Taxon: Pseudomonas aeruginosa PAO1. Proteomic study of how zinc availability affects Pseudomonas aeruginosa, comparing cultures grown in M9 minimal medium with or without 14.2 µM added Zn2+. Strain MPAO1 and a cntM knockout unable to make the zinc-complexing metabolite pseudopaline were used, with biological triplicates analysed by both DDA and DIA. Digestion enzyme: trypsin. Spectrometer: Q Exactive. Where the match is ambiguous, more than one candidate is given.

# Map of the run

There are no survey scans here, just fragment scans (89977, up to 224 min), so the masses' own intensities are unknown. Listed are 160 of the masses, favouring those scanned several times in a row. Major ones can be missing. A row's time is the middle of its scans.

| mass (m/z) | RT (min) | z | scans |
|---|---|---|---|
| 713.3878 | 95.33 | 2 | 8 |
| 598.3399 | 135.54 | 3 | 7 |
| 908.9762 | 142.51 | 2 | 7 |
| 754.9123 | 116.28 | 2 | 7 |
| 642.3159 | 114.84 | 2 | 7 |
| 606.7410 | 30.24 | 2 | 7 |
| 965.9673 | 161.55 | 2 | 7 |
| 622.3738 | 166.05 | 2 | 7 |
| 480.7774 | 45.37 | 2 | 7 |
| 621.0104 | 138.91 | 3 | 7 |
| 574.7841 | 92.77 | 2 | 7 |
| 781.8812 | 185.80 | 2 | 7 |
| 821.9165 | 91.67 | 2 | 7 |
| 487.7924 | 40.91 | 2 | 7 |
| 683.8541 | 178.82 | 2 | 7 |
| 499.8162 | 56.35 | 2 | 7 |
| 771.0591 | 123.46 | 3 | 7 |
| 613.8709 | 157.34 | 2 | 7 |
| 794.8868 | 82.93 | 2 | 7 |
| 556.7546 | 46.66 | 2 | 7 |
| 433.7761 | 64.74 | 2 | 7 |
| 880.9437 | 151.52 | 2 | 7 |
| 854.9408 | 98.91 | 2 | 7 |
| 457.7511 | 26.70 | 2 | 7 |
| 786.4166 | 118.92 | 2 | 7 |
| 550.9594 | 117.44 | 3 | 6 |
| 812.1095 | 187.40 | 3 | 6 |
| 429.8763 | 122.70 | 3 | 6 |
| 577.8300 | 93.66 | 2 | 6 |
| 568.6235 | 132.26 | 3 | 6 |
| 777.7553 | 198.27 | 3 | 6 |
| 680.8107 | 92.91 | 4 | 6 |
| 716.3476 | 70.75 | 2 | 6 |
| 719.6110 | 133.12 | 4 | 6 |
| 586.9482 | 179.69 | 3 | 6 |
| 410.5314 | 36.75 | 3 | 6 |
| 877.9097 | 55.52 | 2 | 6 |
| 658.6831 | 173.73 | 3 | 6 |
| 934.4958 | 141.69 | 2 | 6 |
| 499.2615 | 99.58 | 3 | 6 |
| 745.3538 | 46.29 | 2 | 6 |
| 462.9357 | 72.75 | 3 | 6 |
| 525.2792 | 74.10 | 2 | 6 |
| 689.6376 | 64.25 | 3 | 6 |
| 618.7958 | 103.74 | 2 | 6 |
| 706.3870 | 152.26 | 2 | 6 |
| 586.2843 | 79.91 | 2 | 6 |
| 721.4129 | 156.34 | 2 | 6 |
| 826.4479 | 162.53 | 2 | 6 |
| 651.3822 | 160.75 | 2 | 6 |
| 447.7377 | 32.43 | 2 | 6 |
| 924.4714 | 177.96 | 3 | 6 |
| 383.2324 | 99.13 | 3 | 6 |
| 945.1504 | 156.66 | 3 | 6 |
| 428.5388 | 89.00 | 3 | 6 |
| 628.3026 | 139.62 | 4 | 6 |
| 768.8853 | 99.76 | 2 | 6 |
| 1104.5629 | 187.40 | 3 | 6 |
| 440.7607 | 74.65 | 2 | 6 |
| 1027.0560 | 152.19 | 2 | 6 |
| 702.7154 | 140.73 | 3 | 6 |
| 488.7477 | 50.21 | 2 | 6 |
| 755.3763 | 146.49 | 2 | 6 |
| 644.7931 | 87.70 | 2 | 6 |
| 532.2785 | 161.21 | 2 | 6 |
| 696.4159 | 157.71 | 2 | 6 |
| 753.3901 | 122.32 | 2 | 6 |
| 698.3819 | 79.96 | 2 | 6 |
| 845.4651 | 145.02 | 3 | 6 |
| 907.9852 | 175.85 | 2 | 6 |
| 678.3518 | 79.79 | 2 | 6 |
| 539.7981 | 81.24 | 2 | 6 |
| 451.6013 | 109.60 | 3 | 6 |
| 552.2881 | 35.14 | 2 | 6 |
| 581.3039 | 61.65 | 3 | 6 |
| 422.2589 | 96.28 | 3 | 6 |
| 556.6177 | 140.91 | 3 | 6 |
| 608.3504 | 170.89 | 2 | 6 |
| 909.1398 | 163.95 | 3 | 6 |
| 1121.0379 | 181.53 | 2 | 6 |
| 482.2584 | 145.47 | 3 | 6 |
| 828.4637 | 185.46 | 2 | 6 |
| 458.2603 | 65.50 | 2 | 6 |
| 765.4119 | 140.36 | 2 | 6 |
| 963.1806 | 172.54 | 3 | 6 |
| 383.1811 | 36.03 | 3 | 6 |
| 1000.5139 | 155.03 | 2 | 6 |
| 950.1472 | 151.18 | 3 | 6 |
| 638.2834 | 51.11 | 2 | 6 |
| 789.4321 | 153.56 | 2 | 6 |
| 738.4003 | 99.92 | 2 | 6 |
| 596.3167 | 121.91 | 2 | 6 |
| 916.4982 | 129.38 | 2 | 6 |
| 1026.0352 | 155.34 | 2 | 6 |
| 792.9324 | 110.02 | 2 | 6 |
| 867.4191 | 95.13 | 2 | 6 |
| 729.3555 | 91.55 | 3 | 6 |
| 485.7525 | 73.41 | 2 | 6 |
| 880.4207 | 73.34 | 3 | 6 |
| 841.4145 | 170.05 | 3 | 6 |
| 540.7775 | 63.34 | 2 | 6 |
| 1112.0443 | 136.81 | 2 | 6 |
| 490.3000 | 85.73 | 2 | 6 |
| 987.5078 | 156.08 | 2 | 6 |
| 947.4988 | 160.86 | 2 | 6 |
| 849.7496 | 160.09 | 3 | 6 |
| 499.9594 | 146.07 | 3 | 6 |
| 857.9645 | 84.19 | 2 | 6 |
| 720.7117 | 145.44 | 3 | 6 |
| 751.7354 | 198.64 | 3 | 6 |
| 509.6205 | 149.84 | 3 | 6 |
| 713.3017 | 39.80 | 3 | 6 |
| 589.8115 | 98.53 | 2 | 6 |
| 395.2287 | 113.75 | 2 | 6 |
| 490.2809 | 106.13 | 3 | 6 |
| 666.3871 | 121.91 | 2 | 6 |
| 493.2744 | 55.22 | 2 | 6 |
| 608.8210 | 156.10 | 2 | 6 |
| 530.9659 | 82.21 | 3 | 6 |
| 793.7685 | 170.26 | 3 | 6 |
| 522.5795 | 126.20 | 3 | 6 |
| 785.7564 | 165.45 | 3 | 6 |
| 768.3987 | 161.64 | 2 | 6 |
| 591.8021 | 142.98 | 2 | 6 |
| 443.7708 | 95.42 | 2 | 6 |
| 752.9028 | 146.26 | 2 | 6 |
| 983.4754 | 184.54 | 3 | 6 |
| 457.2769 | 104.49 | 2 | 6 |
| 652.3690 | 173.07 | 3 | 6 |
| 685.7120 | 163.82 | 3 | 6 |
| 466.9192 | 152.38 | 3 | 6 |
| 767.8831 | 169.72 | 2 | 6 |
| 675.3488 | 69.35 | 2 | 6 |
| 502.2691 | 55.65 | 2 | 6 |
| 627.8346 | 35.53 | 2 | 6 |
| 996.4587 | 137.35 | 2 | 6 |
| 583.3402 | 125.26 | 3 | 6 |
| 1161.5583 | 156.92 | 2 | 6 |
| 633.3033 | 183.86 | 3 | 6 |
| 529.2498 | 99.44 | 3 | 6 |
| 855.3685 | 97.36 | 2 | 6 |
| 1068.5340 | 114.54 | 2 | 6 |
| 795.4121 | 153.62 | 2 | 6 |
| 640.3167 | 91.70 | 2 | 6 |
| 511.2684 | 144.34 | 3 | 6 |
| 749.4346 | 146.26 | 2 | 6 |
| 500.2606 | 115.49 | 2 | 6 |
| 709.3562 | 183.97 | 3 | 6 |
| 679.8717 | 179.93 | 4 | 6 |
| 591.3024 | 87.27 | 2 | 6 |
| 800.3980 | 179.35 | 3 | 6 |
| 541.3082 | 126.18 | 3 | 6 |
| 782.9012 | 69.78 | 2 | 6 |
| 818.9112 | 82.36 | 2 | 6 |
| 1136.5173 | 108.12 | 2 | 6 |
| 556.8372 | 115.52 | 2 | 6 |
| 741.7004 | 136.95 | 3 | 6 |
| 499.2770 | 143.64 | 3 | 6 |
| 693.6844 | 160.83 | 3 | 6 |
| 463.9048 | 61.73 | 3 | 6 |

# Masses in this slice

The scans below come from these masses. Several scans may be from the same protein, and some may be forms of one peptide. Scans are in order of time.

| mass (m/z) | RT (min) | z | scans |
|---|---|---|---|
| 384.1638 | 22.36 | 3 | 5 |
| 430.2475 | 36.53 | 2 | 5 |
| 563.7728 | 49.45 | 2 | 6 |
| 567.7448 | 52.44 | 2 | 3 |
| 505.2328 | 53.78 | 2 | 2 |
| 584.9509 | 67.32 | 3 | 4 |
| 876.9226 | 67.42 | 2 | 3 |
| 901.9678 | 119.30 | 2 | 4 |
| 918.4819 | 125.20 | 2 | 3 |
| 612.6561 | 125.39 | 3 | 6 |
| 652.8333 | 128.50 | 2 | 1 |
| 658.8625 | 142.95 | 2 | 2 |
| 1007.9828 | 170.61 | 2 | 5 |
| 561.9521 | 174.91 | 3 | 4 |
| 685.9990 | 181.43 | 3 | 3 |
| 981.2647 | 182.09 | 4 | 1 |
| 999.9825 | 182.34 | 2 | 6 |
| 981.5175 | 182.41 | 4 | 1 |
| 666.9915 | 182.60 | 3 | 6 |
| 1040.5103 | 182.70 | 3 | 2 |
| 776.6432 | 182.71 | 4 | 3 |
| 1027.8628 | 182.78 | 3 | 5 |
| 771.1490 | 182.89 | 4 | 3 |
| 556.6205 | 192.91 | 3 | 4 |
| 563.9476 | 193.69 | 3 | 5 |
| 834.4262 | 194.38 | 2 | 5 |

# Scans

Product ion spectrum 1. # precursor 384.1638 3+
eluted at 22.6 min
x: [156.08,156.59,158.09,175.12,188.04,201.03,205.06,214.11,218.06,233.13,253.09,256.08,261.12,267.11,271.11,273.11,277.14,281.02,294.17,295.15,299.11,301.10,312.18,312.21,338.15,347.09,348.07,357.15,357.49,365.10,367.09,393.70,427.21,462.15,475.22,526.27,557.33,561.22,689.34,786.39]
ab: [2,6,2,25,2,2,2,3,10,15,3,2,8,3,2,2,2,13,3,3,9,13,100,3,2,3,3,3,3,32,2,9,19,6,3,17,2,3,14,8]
Peaks accounted for: {"y(1)": 175.12, "y(2)": 312.18, "y(2)^2": 156.59, "y(3)": 427.21, "y(3)^2": 214.11, "y(4)": 526.27, "y(5)": 689.34, "y(6)": 786.39, "y(6)^2": 393.70, "b(2)": 218.06, "b(3)": 365.10, "b(4)": 462.15, "y(1)-NH3": 158.09, "y(2)-H2O": 294.17, "y(2)-NH3": 295.15, "b(3)-CH4SO": 301.10, "b(3)-H2O": 347.09, "int. GM(ox)": 205.06, "int. PY-CO": 233.13, "int. DH": 253.09, "int. PY": 261.12, "int. PYVD": 475.22}
Putative peptide: C(cam)GM(ox)PYVDHR, 0.99
From: Small ribosomal subunit protein uS2 (rpsB, O82850)

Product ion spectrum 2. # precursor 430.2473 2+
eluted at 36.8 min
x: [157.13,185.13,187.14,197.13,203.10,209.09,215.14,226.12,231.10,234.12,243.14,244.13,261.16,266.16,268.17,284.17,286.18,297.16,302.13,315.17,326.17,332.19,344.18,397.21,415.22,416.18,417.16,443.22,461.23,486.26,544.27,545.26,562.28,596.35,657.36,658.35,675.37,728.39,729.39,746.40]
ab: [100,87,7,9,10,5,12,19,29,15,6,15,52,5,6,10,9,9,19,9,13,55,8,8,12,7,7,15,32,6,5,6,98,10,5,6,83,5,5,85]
Peaks accounted for: {"y(2)": 261.16, "y(3)": 332.19, "y(4)": 461.23, "y(5)": 562.28, "y(6)": 675.37, "y(7)": 746.40, "b(2)": 185.13, "y(2)-H2O": 243.14, "y(2)-NH3": 244.13, "y(3)-NH3": 315.17, "y(4)-H2O": 443.22, "y(5)-H2O": 544.27, "y(5)-NH3": 545.26, "y(6)-H2O": 657.36, "y(7)-H2O": 728.39, "a(2)": 157.13, "int. IT-CO": 187.14, "int. IT-H2O": 197.13, "int. TE-CO": 203.10, "int. IT": 215.14, "int. TE": 231.10, "int. AIT-H2O": 268.17, "int. AIT": 286.18, "int. TEA": 302.13, "int. ITE-H2O": 326.17, "int. ITE": 344.18, "int. AITE": 415.22, "int. TEAN": 416.18}
Putative peptide: IAITEANK, 0.99
From: Small ribosomal subunit protein uS2 (rpsB, O82850)

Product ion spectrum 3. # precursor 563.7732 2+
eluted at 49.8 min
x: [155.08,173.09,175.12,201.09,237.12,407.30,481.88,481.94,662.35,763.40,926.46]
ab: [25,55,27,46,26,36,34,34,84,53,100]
Peaks accounted for: {"y(1)": 175.12, "y(6)": 662.35, "y(7)": 763.40, "y(8)": 926.46, "b(2)": 201.09, "a(2)": 173.09}
Putative peptide: AEYTSSIAER, 0.90
From: MaoC-like domain-containing protein (PA3302, G3XD52)

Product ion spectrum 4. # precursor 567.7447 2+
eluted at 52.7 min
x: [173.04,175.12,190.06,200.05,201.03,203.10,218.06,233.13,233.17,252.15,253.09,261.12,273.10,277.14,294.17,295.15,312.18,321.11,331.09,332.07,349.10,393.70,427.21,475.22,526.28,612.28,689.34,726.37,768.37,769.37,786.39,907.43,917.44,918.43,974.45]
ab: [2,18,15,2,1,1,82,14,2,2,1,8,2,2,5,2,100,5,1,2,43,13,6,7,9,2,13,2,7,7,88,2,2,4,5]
Compared with scan 1, this peptide measures about 15.99 Da lighter. Recurring here: that scan's b(2), y(1), y(2), y(3), y(4), y(5), y(6) and y(6)^2. Shifted by that mass: that scan's b(3) to 349.10.
Peaks accounted for: {"y(1)": 175.12, "y(2)": 312.18, "y(3)": 427.21, "y(4)": 526.28, "y(5)": 689.34, "y(6)": 786.39, "y(6)^2": 393.70, "y(7)": 917.44, "y(8)": 974.45, "b(2)": 218.06, "b(3)": 349.10, "y(2)-H2O": 294.17, "y(2)-NH3": 295.15, "y(6)-H2O": 768.37, "y(6)-NH3": 769.37, "b(2)-H2O": 200.05, "b(3)-H2O": 331.09, "a(2)": 190.06, "a(3)": 321.11, "int. PY-CO": 233.13, "int. DH": 253.09, "int. PY": 261.12, "int. PYVD": 475.22}
Putative peptide: C(cam)GMPYVDHR, 0.99
From: Small ribosomal subunit protein uS2 (rpsB, O82850)

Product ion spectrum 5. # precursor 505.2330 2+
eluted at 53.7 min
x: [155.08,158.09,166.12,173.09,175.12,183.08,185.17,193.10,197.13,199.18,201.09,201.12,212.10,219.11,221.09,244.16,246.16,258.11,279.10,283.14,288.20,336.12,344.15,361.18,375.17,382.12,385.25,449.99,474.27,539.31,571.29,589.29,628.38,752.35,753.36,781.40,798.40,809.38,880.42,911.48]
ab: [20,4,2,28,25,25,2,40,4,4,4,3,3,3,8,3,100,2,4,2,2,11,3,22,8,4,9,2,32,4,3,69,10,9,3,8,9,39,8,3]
Peaks accounted for: {"y(1)": 175.12, "y(2)": 246.16, "y(3)": 361.18, "y(4)": 474.27, "y(5)": 589.29, "y(6)": 752.35, "y(7)": 809.38, "y(8)": 880.42, "b(2)": 201.09, "b(3)": 258.11, "y(1)-NH3": 158.09, "y(5)-H2O": 571.29, "b(2)-H2O": 183.08, "a(2)": 173.09, "int. GY-CO": 193.10, "int. GY": 221.09, "int. YD": 279.10, "int. GYD": 336.12, "int. DLD": 344.15}
Putative peptide: EAGYDLDAR, 0.99
From: Aminopeptidase (PA4642, Q9HVF0)

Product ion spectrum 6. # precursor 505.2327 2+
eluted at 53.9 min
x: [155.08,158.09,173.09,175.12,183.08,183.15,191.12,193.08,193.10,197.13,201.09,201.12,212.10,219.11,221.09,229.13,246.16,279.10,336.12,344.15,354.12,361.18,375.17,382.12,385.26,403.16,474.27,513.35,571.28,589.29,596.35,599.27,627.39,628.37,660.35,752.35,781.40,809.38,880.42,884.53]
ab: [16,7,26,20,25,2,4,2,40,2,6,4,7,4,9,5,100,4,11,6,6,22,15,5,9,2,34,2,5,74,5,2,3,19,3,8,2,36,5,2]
The same precursor as scan 5 and at about the same time. Recurring here: that scan's y(1), y(2), y(3), y(4), y(5), y(6), y(7) and y(8).
Peaks accounted for: {"y(1)": 175.12, "y(2)": 246.16, "y(3)": 361.18, "y(4)": 474.27, "y(5)": 589.29, "y(6)": 752.35, "y(7)": 809.38, "y(8)": 880.42, "b(2)": 201.09, "y(1)-NH3": 158.09, "y(2)-NH3": 229.13, "y(5)-H2O": 571.28, "b(2)-H2O": 183.08, "b(4)-H2O": 403.16, "a(2)": 173.09, "int. GY-CO": 193.10, "int. GY": 221.09, "int. YD": 279.10, "int. GYD": 336.12}
Putative peptide: EAGYDLDAR, 0.99
From: Aminopeptidase (PA4642, Q9HVF0)

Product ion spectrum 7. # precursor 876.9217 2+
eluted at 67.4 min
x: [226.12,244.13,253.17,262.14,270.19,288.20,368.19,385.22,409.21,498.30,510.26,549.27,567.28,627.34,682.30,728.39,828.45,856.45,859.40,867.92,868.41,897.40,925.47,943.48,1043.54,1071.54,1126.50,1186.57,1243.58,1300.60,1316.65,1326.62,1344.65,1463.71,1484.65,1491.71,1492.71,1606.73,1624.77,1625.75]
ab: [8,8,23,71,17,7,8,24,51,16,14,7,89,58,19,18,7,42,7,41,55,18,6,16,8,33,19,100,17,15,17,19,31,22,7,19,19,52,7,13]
Peaks accounted for: {"y(2)": 262.14, "y(3)": 409.21, "y(4)": 510.26, "y(5)": 567.28, "y(6)": 682.30, "y(8)": 897.40, "y(10)": 1126.50, "b(2)": 270.19, "b(3)": 385.22, "b(4)": 498.30, "b(5)": 627.34, "b(6)": 728.39, "b(7)": 856.45, "b(8)": 943.48, "b(9)": 1071.54, "b(10)": 1186.57, "b(11)": 1243.58, "b(12)": 1344.65, "b(13)": 1491.71, "b(14)": 1606.73, "y(2)-H2O": 244.13, "y(5)-H2O": 549.27, "b(2)-NH3": 253.17, "b(3)-NH3": 368.19, "b(8)-H2O": 925.47, "b(12)-H2O": 1326.62, "a(7)": 828.45, "a(12)": 1316.65, "a(13)": 1463.71, "p-H2O^2": 867.92, "p-NH3^2": 868.41, "b(13) 13C": 1492.71}
Putative peptide: LRDLETQSQDGTFDK, 0.99
From: Small ribosomal subunit protein uS2 (rpsB, O82850)

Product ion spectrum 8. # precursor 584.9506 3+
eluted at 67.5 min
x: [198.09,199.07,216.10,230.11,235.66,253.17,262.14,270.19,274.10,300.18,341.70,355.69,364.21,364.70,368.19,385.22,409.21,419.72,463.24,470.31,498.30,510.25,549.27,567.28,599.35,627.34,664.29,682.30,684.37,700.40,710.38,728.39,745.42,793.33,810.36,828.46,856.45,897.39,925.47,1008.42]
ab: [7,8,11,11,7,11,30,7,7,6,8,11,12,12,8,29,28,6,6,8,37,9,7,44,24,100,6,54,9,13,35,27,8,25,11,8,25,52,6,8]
The same neutral mass as scan 7, in a different charge state and at about the same time. The peaks in common include scan 7's b(6), b(7), y(2), y(3), y(4), y(5), y(6) and y(8).
Peaks accounted for: {"y(2)": 262.14, "y(3)": 409.21, "y(4)": 510.25, "y(5)": 567.28, "y(6)": 682.30, "y(7)": 810.36, "y(8)": 897.39, "b(2)": 270.19, "b(3)": 385.22, "b(4)": 498.30, "b(5)": 627.34, "b(6)": 728.39, "b(6)^2": 364.70, "b(7)": 856.45, "y(5)-H2O": 549.27, "y(6)-H2O": 664.29, "y(7)-NH3": 793.33, "y(9)-NH3": 1008.42, "b(2)-NH3": 253.17, "b(3)-NH3": 368.19, "b(6)-H2O": 710.38, "b(6)-H2O^2": 355.69, "b(7)-H2O^2": 419.72, "b(8)-H2O": 925.47, "b(8)-H2O^2": 463.24, "a(4)": 470.31, "a(5)": 599.35, "a(6)": 700.40, "a(7)": 828.46, "int. QS-H2O": 198.09, "int. QS": 216.10, "int. TQ": 230.11, "int. DGT": 274.10}
Putative peptide: LRDLETQSQDGTFDK, 0.99
From: Small ribosomal subunit protein uS2 (rpsB, O82850)

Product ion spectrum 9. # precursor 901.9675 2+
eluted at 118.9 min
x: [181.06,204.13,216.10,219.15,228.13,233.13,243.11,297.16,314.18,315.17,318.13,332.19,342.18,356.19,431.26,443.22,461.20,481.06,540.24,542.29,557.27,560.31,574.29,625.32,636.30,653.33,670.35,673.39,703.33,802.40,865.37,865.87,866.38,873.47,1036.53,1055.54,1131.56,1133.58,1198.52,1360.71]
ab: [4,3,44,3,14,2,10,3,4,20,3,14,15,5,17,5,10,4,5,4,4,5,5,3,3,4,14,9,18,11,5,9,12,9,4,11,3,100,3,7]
Peaks accounted for: {"y(3)": 332.19, "y(4)": 431.26, "y(5)": 560.31, "y(6)": 673.39, "y(8)": 873.47, "y(9)": 1036.53, "y(10)": 1133.58, "y(12)": 1360.71, "b(2)": 216.10, "b(3)": 315.17, "b(4)": 443.22, "b(5)": 557.27, "b(6)": 670.35, "y(3)-H2O": 314.18, "y(5)-H2O": 542.29, "b(3)-H2O": 297.16, "b(5)-NH3": 540.24, "b(6)-NH3": 653.33, "int. QV": 228.13, "int. QN": 243.11, "int. VQN": 342.18, "int. QVQ": 356.19, "int. PYAE": 461.20, "int. PYAELE": 703.33}
Putative peptide: SQVQNIPYAELEVGQK, 0.99
From: MaoC-like domain-containing protein (PA3302, G3XD52)

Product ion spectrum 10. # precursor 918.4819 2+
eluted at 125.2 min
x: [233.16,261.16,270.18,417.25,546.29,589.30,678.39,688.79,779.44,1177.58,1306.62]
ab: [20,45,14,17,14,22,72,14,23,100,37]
Peaks accounted for: {"y(6)": 678.39, "y(7)": 779.44, "y(11)": 1177.58, "y(11)^2": 589.30, "y(12)": 1306.62, "b(2)": 261.16, "a(2)": 233.16, "int. LGV": 270.18, "int. FLGV": 417.25}
Putative peptide: LFLGVEPADDTPPSLHK, 0.90
From: Aminopeptidase (PA4642, Q9HVF0)

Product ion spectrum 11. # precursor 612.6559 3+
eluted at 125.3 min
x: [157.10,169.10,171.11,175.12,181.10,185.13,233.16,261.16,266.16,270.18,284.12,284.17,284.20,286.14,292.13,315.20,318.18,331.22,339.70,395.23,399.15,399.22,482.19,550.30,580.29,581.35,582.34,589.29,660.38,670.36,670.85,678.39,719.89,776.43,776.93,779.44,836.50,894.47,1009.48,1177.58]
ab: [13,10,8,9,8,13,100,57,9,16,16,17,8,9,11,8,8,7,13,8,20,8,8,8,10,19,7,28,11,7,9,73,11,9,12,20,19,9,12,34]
Same neutral mass as scan 10, in a different charge state and at about the same time. The peaks in common include scan 10's b(2), y(6), y(7), y(11) and y(11)^2.
Peaks accounted for: {"y(2)": 284.17, "y(6)": 678.39, "y(6)^2": 339.70, "y(7)": 779.44, "y(8)": 894.47, "y(9)": 1009.48, "y(11)": 1177.58, "y(11)^2": 589.29, "b(2)": 261.16, "y(2)-H2O": 266.16, "y(6)-H2O": 660.38, "y(11)-H2O^2": 580.29, "a(2)": 233.16, "int. GV": 157.10, "int. PA": 169.10, "int. LG": 171.11, "int. LGV": 270.18, "int. PAD": 284.12, "int. GVE": 286.14, "int. FLG": 318.18, "int. PPSL": 395.23, "int. PADD": 399.15, "int. LGVE": 399.22}
Putative peptide: LFLGVEPADDTPPSLHK, 0.99
From: Aminopeptidase (PA4642, Q9HVF0)

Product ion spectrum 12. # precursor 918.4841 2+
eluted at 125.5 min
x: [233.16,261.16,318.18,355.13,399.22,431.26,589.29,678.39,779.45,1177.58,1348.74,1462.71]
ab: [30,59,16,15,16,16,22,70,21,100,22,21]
Same precursor as scan 10 and at about the same time. Shared peaks include scan 10's b(2), y(6), y(11) and y(11)^2.
Peaks accounted for: {"y(6)": 678.39, "y(11)": 1177.58, "y(11)^2": 589.29, "y(14)": 1462.71, "b(2)": 261.16, "b(4)": 431.26, "a(2)": 233.16, "int. FLG": 318.18, "int. LGVE": 399.22}
Putative peptide: LFLGVEPADDTPPSLHK, 0.90
From: Aminopeptidase (PA4642, Q9HVF0)

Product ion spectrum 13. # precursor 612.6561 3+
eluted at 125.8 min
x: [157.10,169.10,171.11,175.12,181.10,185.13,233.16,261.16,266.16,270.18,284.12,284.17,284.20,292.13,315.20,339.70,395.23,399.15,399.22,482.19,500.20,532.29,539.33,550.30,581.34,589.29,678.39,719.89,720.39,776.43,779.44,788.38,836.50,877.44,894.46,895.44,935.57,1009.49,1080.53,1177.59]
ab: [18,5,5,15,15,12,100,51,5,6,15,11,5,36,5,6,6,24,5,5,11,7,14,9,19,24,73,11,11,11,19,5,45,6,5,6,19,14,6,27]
Same precursor as scan 11. Shared peaks include scan 11's y(2), y(6), y(6)^2, y(7), y(8), y(9), y(11) and y(11)^2.
Peaks accounted for: {"y(2)": 284.17, "y(5)": 581.34, "y(6)": 678.39, "y(6)^2": 339.70, "y(7)": 779.44, "y(8)": 894.46, "y(9)": 1009.49, "y(10)": 1080.53, "y(11)": 1177.59, "y(11)^2": 589.29, "b(2)": 261.16, "y(2)-H2O": 266.16, "y(8)-NH3": 877.44, "a(2)": 233.16, "int. GV": 157.10, "int. PA": 169.10, "int. LG": 171.11, "int. LGV": 270.18, "int. PAD": 284.12, "int. PPSL": 395.23, "int. PADD": 399.15, "int. LGVE": 399.22, "int. PADDT": 500.20, "int. PPSLH": 532.29}
Putative peptide: LFLGVEPADDTPPSLHK, 0.99
From: Aminopeptidase (PA4642, Q9HVF0)

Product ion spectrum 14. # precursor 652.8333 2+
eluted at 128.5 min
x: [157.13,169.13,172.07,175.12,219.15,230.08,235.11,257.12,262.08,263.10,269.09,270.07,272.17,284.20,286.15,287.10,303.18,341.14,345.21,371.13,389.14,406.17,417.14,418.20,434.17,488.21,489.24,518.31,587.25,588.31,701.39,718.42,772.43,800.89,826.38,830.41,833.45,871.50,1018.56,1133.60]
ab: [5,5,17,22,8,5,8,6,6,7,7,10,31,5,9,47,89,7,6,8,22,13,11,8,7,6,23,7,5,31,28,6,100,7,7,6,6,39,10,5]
Peaks accounted for: {"y(1)": 175.12, "y(2)": 303.18, "y(3)": 418.20, "y(4)": 489.24, "y(5)": 588.31, "y(6)": 701.39, "y(7)": 772.43, "y(8)": 871.50, "y(9)": 1018.56, "b(2)": 172.07, "b(3)": 287.10, "b(4)": 434.17, "y(2)-NH3": 286.15, "b(3)-H2O": 269.09, "b(3)-NH3": 270.07, "b(4)-NH3": 417.14, "b(6)-NH3": 587.25, "a(4)": 406.17, "int. ND": 230.08, "int. DF-CO": 235.11, "int. DF": 263.10, "int. VAL": 284.20}
Putative peptide: GNDFVALVADQR, 0.99
From: Aminopeptidase (PA4642, Q9HVF0)

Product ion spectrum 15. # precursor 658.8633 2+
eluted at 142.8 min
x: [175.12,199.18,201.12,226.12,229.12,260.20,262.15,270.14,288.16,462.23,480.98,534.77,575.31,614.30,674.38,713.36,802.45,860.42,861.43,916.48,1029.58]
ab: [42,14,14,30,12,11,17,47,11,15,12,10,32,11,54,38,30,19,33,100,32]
Peaks accounted for: {"y(1)": 175.12, "y(2)": 262.15, "y(4)": 462.23, "y(5)": 575.31, "y(6)": 674.38, "y(7)": 802.45, "y(8)": 916.48, "y(9)": 1029.58, "b(3)": 288.16, "b(3)-H2O": 270.14, "int. SI": 201.12}
Putative peptide: SSIINQVLAESR, 0.99
From: Probable transcriptional regulator (PA2897, Q9HZV0)

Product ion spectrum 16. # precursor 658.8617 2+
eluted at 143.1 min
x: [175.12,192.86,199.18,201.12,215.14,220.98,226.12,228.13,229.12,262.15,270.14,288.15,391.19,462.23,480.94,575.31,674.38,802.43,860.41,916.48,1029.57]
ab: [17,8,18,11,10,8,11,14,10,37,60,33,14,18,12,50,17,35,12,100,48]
Same precursor as scan 15 and at about the same time. Shared peaks include scan 15's y(1), y(2), y(4), y(5), y(6), y(7), y(8) and y(9).
Peaks accounted for: {"y(1)": 175.12, "y(2)": 262.15, "y(3)": 391.19, "y(4)": 462.23, "y(5)": 575.31, "y(6)": 674.38, "y(7)": 802.43, "y(8)": 916.48, "y(9)": 1029.57, "b(3)": 288.15, "b(3)-H2O": 270.14, "int. SI": 201.12, "int. IN": 228.13}
Putative peptide: SSIINQVLAESR, 0.99
From: Probable transcriptional regulator (PA2897, Q9HZV0)

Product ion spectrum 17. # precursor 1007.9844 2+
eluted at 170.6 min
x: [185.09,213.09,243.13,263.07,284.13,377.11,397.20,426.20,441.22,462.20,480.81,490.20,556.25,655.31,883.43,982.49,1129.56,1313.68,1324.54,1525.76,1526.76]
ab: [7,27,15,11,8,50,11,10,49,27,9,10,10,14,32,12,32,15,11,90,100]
Peaks accounted for: {"y(3)": 441.22, "y(4)": 556.25, "y(5)": 655.31, "y(7)": 883.43, "y(8)": 982.49, "y(9)": 1129.56, "y(11)": 1313.68, "y(13)": 1525.76, "b(2)": 263.07, "b(4)": 377.11, "b(5)": 490.20, "a(5)": 462.20, "int. PD-CO": 185.09, "int. PD": 213.09, "int. PDA": 284.13, "int. LPDA": 397.20, "y(13) 13C": 1526.76}
Putative peptide: DM(ox)GGLPDALFVIDVDHER, 0.99
From: Small ribosomal subunit protein uS2 (rpsB, O82850)

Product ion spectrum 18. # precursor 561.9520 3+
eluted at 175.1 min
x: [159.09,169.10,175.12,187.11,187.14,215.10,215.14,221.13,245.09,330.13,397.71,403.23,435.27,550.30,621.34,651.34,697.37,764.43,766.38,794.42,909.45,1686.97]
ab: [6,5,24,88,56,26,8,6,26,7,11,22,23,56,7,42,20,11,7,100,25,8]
Peaks accounted for: {"y(1)": 175.12, "y(3)": 403.23, "y(4)": 550.30, "y(5)": 651.34, "y(6)": 764.43, "b(2)": 215.14, "a(2)": 187.14}
Putative peptide: TLPM(ox)FNEALTFVER, 0.90
From: Small ribosomal subunit protein uS2 (rpsB, O82850)

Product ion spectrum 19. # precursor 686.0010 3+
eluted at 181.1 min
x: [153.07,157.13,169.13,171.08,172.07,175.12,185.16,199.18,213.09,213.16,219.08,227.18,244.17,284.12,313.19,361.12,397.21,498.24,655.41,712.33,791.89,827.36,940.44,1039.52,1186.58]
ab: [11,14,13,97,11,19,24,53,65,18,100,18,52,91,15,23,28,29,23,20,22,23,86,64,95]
Peaks accounted for: {"y(1)": 175.12, "y(3)": 498.24, "y(5)": 712.33, "y(6)": 827.36, "y(7)": 940.44, "y(8)": 1039.52, "y(9)": 1186.58, "y(13)^2": 791.89, "b(4)": 361.12, "a(2)": 219.08, "int. VI-CO": 185.16, "int. PD": 213.09, "int. VI": 213.16, "int. PDA": 284.12, "int. LPDA": 397.21}
Putative peptide: DMGGLPDALFVIDVDH(cam)ER, 0.70
From: Small ribosomal subunit protein uS2 (rpsB, O82850), if the peptide is right

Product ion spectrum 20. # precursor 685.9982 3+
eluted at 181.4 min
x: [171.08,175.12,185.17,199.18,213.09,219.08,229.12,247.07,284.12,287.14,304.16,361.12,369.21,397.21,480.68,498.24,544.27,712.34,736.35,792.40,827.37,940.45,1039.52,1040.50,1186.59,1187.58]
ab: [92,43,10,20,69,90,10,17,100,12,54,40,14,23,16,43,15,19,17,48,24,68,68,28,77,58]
Peaks accounted for: {"y(1)": 175.12, "y(2)": 304.16, "y(3)": 498.24, "y(5)": 712.34, "y(6)": 827.37, "y(7)": 940.45, "y(8)": 1039.52, "y(9)": 1186.59, "b(2)": 247.07, "b(4)": 361.12, "a(2)": 219.08, "int. PD": 213.09, "int. ID": 229.12, "int. PDA": 284.12, "int. LPDA": 397.21, "int. PDALF": 544.27}
Putative peptide: DMGGLPDALFVIDVDH(cam)ER, 0.70
From: Small ribosomal subunit protein uS2 (rpsB, O82850), if the peptide is right

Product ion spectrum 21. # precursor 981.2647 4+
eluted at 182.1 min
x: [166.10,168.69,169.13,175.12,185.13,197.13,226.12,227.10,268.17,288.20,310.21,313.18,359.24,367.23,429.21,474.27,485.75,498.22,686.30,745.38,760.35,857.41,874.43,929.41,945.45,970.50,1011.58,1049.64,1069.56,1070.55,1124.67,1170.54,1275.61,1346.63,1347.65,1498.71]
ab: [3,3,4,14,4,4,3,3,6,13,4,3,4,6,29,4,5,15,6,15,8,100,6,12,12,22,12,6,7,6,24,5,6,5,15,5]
Peaks accounted for: {"y(1)": 175.12, "y(2)": 288.20, "y(3)": 359.24, "y(4)": 474.27, "y(7)": 760.35, "y(8)": 857.41, "y(8)^2": 429.21, "y(9)": 970.50, "y(9)^2": 485.75, "y(10)": 1069.56, "y(12)": 1347.65, "y(31)^3": 1070.55, "b(2)": 185.13, "b(10)": 1011.58, "b(11)": 1124.67, "y(6)-NH3": 686.30, "int. PV-CO": 169.13, "int. PV": 197.13, "int. PE": 227.10, "int. GIP": 268.17, "int. IPV": 310.21, "int. GIPV": 367.23, "int. PEGVD": 498.22}
Putative peptide: IAITEANKLGIPVIGVVDTNSSPEGVDYVIPGNDDAIR, 0.90
From: Small ribosomal subunit protein uS2 (rpsB, O82850)

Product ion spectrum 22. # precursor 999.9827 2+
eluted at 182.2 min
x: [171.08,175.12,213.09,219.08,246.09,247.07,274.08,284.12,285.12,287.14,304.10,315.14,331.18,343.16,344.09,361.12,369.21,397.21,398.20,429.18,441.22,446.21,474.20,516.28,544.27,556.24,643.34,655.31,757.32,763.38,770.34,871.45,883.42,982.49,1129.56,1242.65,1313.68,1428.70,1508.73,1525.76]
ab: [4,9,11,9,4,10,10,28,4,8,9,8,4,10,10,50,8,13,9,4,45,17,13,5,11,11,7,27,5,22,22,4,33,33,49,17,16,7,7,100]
Compared with scan 17, the neutral mass is about 16.00 Da lighter. The peaks in common include that scan's y(3), y(4), y(5), y(7), y(8), y(9), y(11) and y(13). Moved by the same mass: scan 17's b(4) to 361.12, b(5) to 474.20.
Peaks accounted for: {"y(1)": 175.12, "y(3)": 441.22, "y(4)": 556.24, "y(5)": 655.31, "y(6)": 770.34, "y(7)": 883.42, "y(8)": 982.49, "y(9)": 1129.56, "y(10)": 1242.65, "y(11)": 1313.68, "y(12)": 1428.70, "y(13)": 1525.76, "y(13)^2": 763.38, "b(2)": 247.07, "b(3)": 304.10, "b(4)": 361.12, "b(5)": 474.20, "b(8)": 757.32, "y(13)-NH3": 1508.73, "a(2)": 219.08, "a(5)": 446.21, "int. PD": 213.09, "int. MGG": 246.09, "int. PDA": 284.12, "int. LPDA": 397.21, "int. PDALF": 544.27, "int. PDALFV": 643.34}
Putative peptide: DMGGLPDALFVIDVDHER, 0.99
From: Small ribosomal subunit protein uS2 (rpsB, O82850)

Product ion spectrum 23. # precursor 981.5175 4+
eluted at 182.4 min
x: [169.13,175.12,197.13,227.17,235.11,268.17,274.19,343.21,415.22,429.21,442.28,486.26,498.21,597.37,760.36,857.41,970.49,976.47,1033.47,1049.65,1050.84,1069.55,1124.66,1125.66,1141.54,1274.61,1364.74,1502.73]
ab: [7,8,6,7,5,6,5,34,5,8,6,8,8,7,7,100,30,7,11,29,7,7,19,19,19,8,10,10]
Peaks accounted for: {"y(1)": 175.12, "y(8)": 857.41, "y(8)^2": 429.21, "y(9)": 970.49, "y(10)": 1069.55, "b(11)": 1124.66, "int. PV-CO": 169.13, "int. PV": 197.13, "int. GIP": 268.17, "int. AITE": 415.22, "int. PEGVD": 498.21, "b(11) 13C": 1125.66}
Putative peptide: IAITEANKLGIPVIGVVDTNSSPEGVDYVIPGNDDAIR via the M+1 peak, 0.60
From: Small ribosomal subunit protein uS2 (rpsB, O82850), if the peptide is right

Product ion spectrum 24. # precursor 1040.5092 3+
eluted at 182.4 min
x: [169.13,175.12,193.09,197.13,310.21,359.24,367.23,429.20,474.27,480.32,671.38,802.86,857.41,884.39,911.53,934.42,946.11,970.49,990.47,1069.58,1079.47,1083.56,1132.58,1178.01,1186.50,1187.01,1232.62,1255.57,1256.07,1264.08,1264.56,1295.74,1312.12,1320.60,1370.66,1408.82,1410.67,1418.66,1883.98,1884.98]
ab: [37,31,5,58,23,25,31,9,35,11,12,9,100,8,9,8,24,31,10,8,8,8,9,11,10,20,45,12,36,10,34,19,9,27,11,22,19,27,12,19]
Peaks accounted for: {"y(1)": 175.12, "y(3)": 359.24, "y(4)": 474.27, "y(8)": 857.41, "y(8)^2": 429.20, "y(9)": 970.49, "y(10)": 1069.58, "y(11)": 1232.62, "y(16)^2": 884.39, "y(24)^2": 1264.08, "y(25)^2": 1320.60, "y(27)^2": 1418.66, "y(27)^3": 946.11, "b(5)": 480.32, "int. PV-CO": 169.13, "int. PV": 197.13, "int. IPV": 310.21, "int. GIPV": 367.23}
Putative peptide: LGIPVIGVVDTNSSPEGVDYVIPGNDDAIR with a calcium ion in place of two protons (+37.947 Da) (unlocalised), 0.40
From: Small ribosomal subunit protein uS2 (rpsB, O82850), if the peptide is right

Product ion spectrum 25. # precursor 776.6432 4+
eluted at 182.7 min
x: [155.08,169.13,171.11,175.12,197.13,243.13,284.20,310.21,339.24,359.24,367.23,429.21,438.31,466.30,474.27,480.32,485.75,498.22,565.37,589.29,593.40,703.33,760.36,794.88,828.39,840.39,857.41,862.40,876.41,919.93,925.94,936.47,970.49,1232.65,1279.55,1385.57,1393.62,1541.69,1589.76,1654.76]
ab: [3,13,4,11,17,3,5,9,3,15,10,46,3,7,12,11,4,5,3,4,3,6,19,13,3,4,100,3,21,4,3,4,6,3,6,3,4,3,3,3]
Against scan 21, the neutral mass is about 818.49 Da lighter. Shared peaks include scan 21's y(1), y(3), y(4), y(7), y(8), y(8)^2, y(9) and y(9)^2.
Peaks accounted for: {"y(1)": 175.12, "y(3)": 359.24, "y(4)": 474.27, "y(5)": 589.29, "y(6)": 703.33, "y(7)": 760.36, "y(8)": 857.41, "y(8)^2": 429.21, "y(9)": 970.49, "y(9)^2": 485.75, "y(15)": 1654.76, "y(16)^2": 876.41, "y(17)^2": 919.93, "b(2)": 171.11, "b(3)": 284.20, "b(5)": 480.32, "b(6)": 593.40, "y(8)-NH3": 840.39, "int. PG": 155.08, "int. PV-CO": 169.13, "int. PV": 197.13, "int. IPV": 310.21, "int. GIPV": 367.23, "int. PVIGV": 466.30, "int. PVIGVV": 565.37}
Putative peptide: LGIPVIGVVDTNSSPEGVDYVIPGNDDAIR plus a sodium ion in place of a proton (+21.982 Da), site not determined, 0.90
From: Small ribosomal subunit protein uS2 (rpsB, O82850)

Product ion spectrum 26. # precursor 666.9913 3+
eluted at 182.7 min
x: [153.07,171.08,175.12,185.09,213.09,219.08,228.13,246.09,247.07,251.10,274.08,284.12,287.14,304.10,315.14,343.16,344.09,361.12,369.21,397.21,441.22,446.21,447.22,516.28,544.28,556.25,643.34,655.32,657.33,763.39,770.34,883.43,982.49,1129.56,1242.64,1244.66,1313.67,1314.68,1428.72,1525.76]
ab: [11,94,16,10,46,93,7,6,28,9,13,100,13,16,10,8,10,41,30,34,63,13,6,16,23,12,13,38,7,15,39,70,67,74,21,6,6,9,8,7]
Same neutral mass as scan 22, at another charge. Recurring here: that scan's y(6), y(7), y(8), y(9), y(10), y(12), y(13) and y(13)^2.
Peaks accounted for: {"y(1)": 175.12, "y(3)": 441.22, "y(4)": 556.25, "y(5)": 655.32, "y(6)": 770.34, "y(7)": 883.43, "y(8)": 982.49, "y(9)": 1129.56, "y(10)": 1242.64, "y(12)": 1428.72, "y(13)": 1525.76, "y(13)^2": 763.39, "b(2)": 247.07, "b(3)": 304.10, "b(4)": 361.12, "a(2)": 219.08, "int. PD-CO": 185.09, "int. PD": 213.09, "int. GGL": 228.13, "int. MGG": 246.09, "int. PDA": 284.12, "int. LPDA": 397.21, "int. PDALF": 544.28, "int. PDALFV": 643.34}
Putative peptide: DMGGLPDALFVIDVDHER, 0.99
From: Small ribosomal subunit protein uS2 (rpsB, O82850)

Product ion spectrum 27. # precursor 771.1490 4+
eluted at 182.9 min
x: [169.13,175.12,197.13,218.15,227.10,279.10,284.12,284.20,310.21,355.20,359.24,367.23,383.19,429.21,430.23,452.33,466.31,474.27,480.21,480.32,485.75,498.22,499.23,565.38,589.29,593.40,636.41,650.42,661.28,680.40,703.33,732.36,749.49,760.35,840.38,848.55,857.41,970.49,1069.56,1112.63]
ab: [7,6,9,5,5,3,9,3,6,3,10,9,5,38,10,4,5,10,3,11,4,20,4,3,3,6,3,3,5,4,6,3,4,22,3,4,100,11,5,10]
Against scan 25, this peptide measures about 21.98 Da lighter. The peaks in common include that scan's y(4), y(5), y(6), y(7), y(8), y(8)^2, y(9) and y(9)^2.
Peaks accounted for: {"y(1)": 175.12, "y(3)": 359.24, "y(4)": 474.27, "y(5)": 589.29, "y(6)": 703.33, "y(7)": 760.35, "y(8)": 857.41, "y(8)^2": 429.21, "y(9)": 970.49, "y(9)^2": 485.75, "y(10)": 1069.56, "b(3)": 284.20, "b(5)": 480.32, "b(6)": 593.40, "b(7)": 650.42, "b(8)": 749.49, "y(8)-NH3": 840.38, "a(5)": 452.33, "int. PV-CO": 169.13, "int. PV": 197.13, "int. PE": 227.10, "int. DY": 279.10, "int. PEG": 284.12, "int. IPV": 310.21, "int. GIPV": 367.23, "int. PEGV": 383.19, "int. PEGVD": 498.22, "int. PEGVDY": 661.28}
Putative peptide: LGIPVIGVVDTNSSPEGVDYVIPGNDDAIR, 0.99
From: Small ribosomal subunit protein uS2 (rpsB, O82850)

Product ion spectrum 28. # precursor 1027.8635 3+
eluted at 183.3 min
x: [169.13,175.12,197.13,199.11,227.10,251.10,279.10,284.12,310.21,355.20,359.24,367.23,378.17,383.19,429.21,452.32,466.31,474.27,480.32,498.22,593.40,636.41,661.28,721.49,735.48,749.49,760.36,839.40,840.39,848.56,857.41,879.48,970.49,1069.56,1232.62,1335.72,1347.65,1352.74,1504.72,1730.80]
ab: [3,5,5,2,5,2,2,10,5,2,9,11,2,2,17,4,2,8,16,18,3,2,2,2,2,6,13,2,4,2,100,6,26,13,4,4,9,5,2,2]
The same neutral mass as scan 27, at another charge and at about the same time. Recurring here: scan 27's y(1), y(3), y(4), y(7), y(8), y(8)^2, y(9) and y(10).
Peaks accounted for: {"y(1)": 175.12, "y(3)": 359.24, "y(4)": 474.27, "y(7)": 760.36, "y(8)": 857.41, "y(8)^2": 429.21, "y(9)": 970.49, "y(10)": 1069.56, "y(11)": 1232.62, "y(12)": 1347.65, "b(5)": 480.32, "b(6)": 593.40, "b(8)": 749.49, "b(9)": 848.56, "b(14)": 1352.74, "y(8)-H2O": 839.40, "b(14)-NH3": 1335.72, "a(5)": 452.32, "a(8)": 721.49, "int. PV-CO": 169.13, "int. PV": 197.13, "int. PE-CO": 199.11, "int. PE": 227.10, "int. DY-CO": 251.10, "int. DY": 279.10, "int. PEG": 284.12, "int. IPV": 310.21, "int. GIPV": 367.23, "int. VDY": 378.17, "int. PEGV": 383.19, "int. PEGVD": 498.22, "int. PEGVDY": 661.28}
Putative peptide: LGIPVIGVVDTNSSPEGVDYVIPGNDDAIR, 0.90
From: Small ribosomal subunit protein uS2 (rpsB, O82850)

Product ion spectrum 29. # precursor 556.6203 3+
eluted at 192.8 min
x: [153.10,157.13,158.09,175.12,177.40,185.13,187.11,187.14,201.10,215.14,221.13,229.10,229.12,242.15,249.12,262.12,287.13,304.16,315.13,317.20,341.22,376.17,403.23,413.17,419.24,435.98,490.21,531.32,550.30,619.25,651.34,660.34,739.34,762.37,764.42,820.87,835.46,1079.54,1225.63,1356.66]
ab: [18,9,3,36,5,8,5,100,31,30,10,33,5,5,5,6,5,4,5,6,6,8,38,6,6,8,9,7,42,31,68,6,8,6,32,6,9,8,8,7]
Against scan 18, this peptide measures about 16.00 Da lighter. The peaks in common include scan 18's b(2), y(1), y(3), y(4), y(5) and y(6).
Peaks accounted for: {"y(1)": 175.12, "y(2)": 304.16, "y(3)": 403.23, "y(4)": 550.30, "y(5)": 651.34, "y(6)": 764.42, "y(7)": 835.46, "y(11)": 1356.66, "b(2)": 215.14, "y(1)-NH3": 158.09, "y(2)-NH3": 287.13, "a(2)": 187.14, "int. AL-CO": 157.13, "int. AL": 185.13, "int. PM-CO": 201.10, "int. TF-CO": 221.13, "int. PM": 229.10, "int. VE": 229.12, "int. TF": 249.12, "int. FN": 262.12, "int. NEA": 315.13, "int. PMF": 376.17, "int. PMFN": 490.21, "int. PMFNE": 619.25}
Putative peptide: TLPMFNEALTFVER, 0.99
From: Small ribosomal subunit protein uS2 (rpsB, O82850)

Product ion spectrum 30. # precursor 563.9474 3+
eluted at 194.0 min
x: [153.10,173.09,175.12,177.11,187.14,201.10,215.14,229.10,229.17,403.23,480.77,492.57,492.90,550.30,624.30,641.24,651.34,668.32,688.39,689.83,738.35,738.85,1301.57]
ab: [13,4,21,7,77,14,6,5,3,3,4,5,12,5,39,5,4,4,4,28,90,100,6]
Relative to scan 29, this peptide measures about 21.98 Da heavier. Recurring here: scan 29's b(2), y(1), y(3), y(4) and y(5).
Peaks accounted for: {"y(1)": 175.12, "y(3)": 403.23, "y(4)": 550.30, "y(5)": 651.34, "y(10)^2": 624.30, "y(11)^2": 689.83, "y(12)^2": 738.35, "y(12)^3": 492.57, "b(2)": 215.14, "a(2)": 187.14, "int. PM-CO": 201.10, "int. PM": 229.10, "int. PMFNE(na)": 641.24, "y(12)^2 13C": 738.85}
Putative peptide: TLPMFNEALTFVER plus a sodium ion in place of a proton (+21.982 Da), site not determined, 0.90
From: Small ribosomal subunit protein uS2 (rpsB, O82850)

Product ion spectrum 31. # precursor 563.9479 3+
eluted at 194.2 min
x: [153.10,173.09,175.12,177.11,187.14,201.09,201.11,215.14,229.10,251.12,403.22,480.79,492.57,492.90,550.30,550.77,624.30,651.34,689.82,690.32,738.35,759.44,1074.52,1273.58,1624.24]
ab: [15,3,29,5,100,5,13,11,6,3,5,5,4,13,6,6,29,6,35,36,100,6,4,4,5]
The same precursor as scan 30 and at about the same time. The peaks in common include scan 30's y(1), y(3), y(4), y(5), y(10)^2, y(11)^2, y(12)^2 and y(12)^3.
Peaks accounted for: {"y(1)": 175.12, "y(3)": 403.22, "y(4)": 550.30, "y(5)": 651.34, "y(9)^2": 550.77, "y(10)^2": 624.30, "y(11)^2": 689.82, "y(12)^2": 738.35, "y(12)^3": 492.57, "b(2)": 215.14, "a(2)": 187.14, "int. PM-CO": 201.11, "int. PM": 229.10, "y(11)^2 13C": 690.32}
Putative peptide: TLPMFNEALTFVER + a sodium ion in place of a proton (+21.982 Da) (site open), 0.90
From: Small ribosomal subunit protein uS2 (rpsB, O82850)

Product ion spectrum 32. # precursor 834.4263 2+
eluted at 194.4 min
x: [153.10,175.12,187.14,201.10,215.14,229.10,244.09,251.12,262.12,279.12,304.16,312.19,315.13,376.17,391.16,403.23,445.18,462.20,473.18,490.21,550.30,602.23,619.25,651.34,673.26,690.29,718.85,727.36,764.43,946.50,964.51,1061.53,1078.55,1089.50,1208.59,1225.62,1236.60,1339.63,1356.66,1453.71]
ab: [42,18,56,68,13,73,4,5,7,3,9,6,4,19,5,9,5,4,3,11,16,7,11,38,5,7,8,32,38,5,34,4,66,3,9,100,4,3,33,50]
The same neutral mass as scan 29, in a different charge state, but 2 min later. The peaks in common include that scan's b(2), y(1), y(2), y(3), y(4), y(5), y(6) and y(11).
Peaks accounted for: {"y(1)": 175.12, "y(2)": 304.16, "y(3)": 403.23, "y(4)": 550.30, "y(5)": 651.34, "y(6)": 764.43, "y(8)": 964.51, "y(9)": 1078.55, "y(10)": 1225.62, "y(11)": 1356.66, "y(12)": 1453.71, "y(12)^2": 727.36, "b(2)": 215.14, "b(3)": 312.19, "y(8)-H2O": 946.50, "y(9)-NH3": 1061.53, "y(10)-NH3": 1208.59, "y(11)-NH3": 1339.63, "y(12)-NH3^2": 718.85, "a(2)": 187.14, "int. PM-CO": 201.10, "int. PM": 229.10, "int. NE": 244.09, "int. MF-CO": 251.12, "int. FN": 262.12, "int. MF": 279.12, "int. NEA": 315.13, "int. PMF": 376.17, "int. FNE": 391.16, "int. PMFN": 490.21, "int. PMFNE": 619.25, "int. PMFNEA": 690.29}
Putative peptide: TLPMFNEALTFVER, 0.99
From: Small ribosomal subunit protein uS2 (rpsB, O82850)

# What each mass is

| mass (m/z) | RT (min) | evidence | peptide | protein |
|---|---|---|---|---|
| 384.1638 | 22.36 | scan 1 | C(cam)GM(ox)PYVDHR | rpsB |
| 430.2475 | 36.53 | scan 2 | IAITEANK | rpsB |
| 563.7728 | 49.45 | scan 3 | AEYTSSIAER | MaoC-like domain-containing protein (G3XD52) |
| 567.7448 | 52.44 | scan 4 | C(cam)GMPYVDHR | rpsB |
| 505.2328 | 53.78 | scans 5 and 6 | EAGYDLDAR | Aminopeptidase (Q9HVF0) |
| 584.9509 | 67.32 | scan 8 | LRDLETQSQDGTFDK | rpsB |
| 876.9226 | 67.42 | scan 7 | LRDLETQSQDGTFDK | rpsB |
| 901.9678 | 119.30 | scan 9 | SQVQNIPYAELEVGQK | MaoC-like domain-containing protein (G3XD52) |
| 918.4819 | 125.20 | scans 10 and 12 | LFLGVEPADDTPPSLHK | Aminopeptidase (Q9HVF0) |
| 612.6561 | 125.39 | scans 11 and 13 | LFLGVEPADDTPPSLHK | Aminopeptidase (Q9HVF0) |
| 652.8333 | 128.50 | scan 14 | GNDFVALVADQR | Aminopeptidase (Q9HVF0) |
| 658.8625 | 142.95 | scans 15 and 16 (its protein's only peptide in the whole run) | SSIINQVLAESR | Probable transcriptional regulator (Q9HZV0) (rests on one peptide) |
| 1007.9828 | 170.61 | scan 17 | DM(ox)GGLPDALFVIDVDHER | rpsB |
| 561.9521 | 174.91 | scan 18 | TLPM(ox)FNEALTFVER | rpsB |
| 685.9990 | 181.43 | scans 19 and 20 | DMGGLPDALFVIDVDH(cam)ER (uncertain) | rpsB, if the peptide is right |
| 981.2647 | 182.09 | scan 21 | IAITEANKLGIPVIGVVDTNSSPEGVDYVIPGNDDAIR | rpsB |
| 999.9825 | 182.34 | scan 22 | DMGGLPDALFVIDVDHER | rpsB |
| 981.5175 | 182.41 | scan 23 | IAITEANKLGIPVIGVVDTNSSPEGVDYVIPGNDDAIR via the M+1 peak (uncertain) | rpsB, if the peptide is right |
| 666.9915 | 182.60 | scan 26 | DMGGLPDALFVIDVDHER | rpsB |
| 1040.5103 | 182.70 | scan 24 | LGIPVIGVVDTNSSPEGVDYVIPGNDDAIR plus a calcium ion in place of two protons (+37.947 Da), site not determined (only a guess) | rpsB, if the peptide is right |
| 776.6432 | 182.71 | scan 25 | LGIPVIGVVDTNSSPEGVDYVIPGNDDAIR and a sodium ion in place of a proton (+21.982 Da), position not fixed by the fragments | rpsB |
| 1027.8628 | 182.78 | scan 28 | LGIPVIGVVDTNSSPEGVDYVIPGNDDAIR | rpsB |
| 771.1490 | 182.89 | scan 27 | LGIPVIGVVDTNSSPEGVDYVIPGNDDAIR | rpsB |
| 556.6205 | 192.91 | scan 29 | TLPMFNEALTFVER | rpsB |
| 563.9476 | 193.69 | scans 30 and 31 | TLPMFNEALTFVER and a sodium ion in place of a proton (+21.982 Da), position not fixed by the fragments | rpsB |
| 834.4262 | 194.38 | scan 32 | TLPMFNEALTFVER | rpsB |

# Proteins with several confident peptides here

- Scans 1, 2, 4, 7, 8, 17, 18, 21, 22, 25, 26, 27, 28, 29, 30, 31 and 32: 7 peptides of Small ribosomal subunit protein uS2 (rpsB, O82850). These scans cover residues 46-59, 87-95, 114-128 and 153-208 of its 246 residues. Scans 19, 20, 23 and 24 may belong here too.
- Scans 3 and 9: 2 peptides of MaoC-like domain-containing protein (PA3302, G3XD52). These scans cover residues 2-27 of its 156 residues.
- Scans 5, 6, 10, 11, 12, 13 and 14: 3 peptides of Aminopeptidase (PA4642, Q9HVF0). These scans cover residues 20-36, 58-66 and 70-81 of its 96 residues.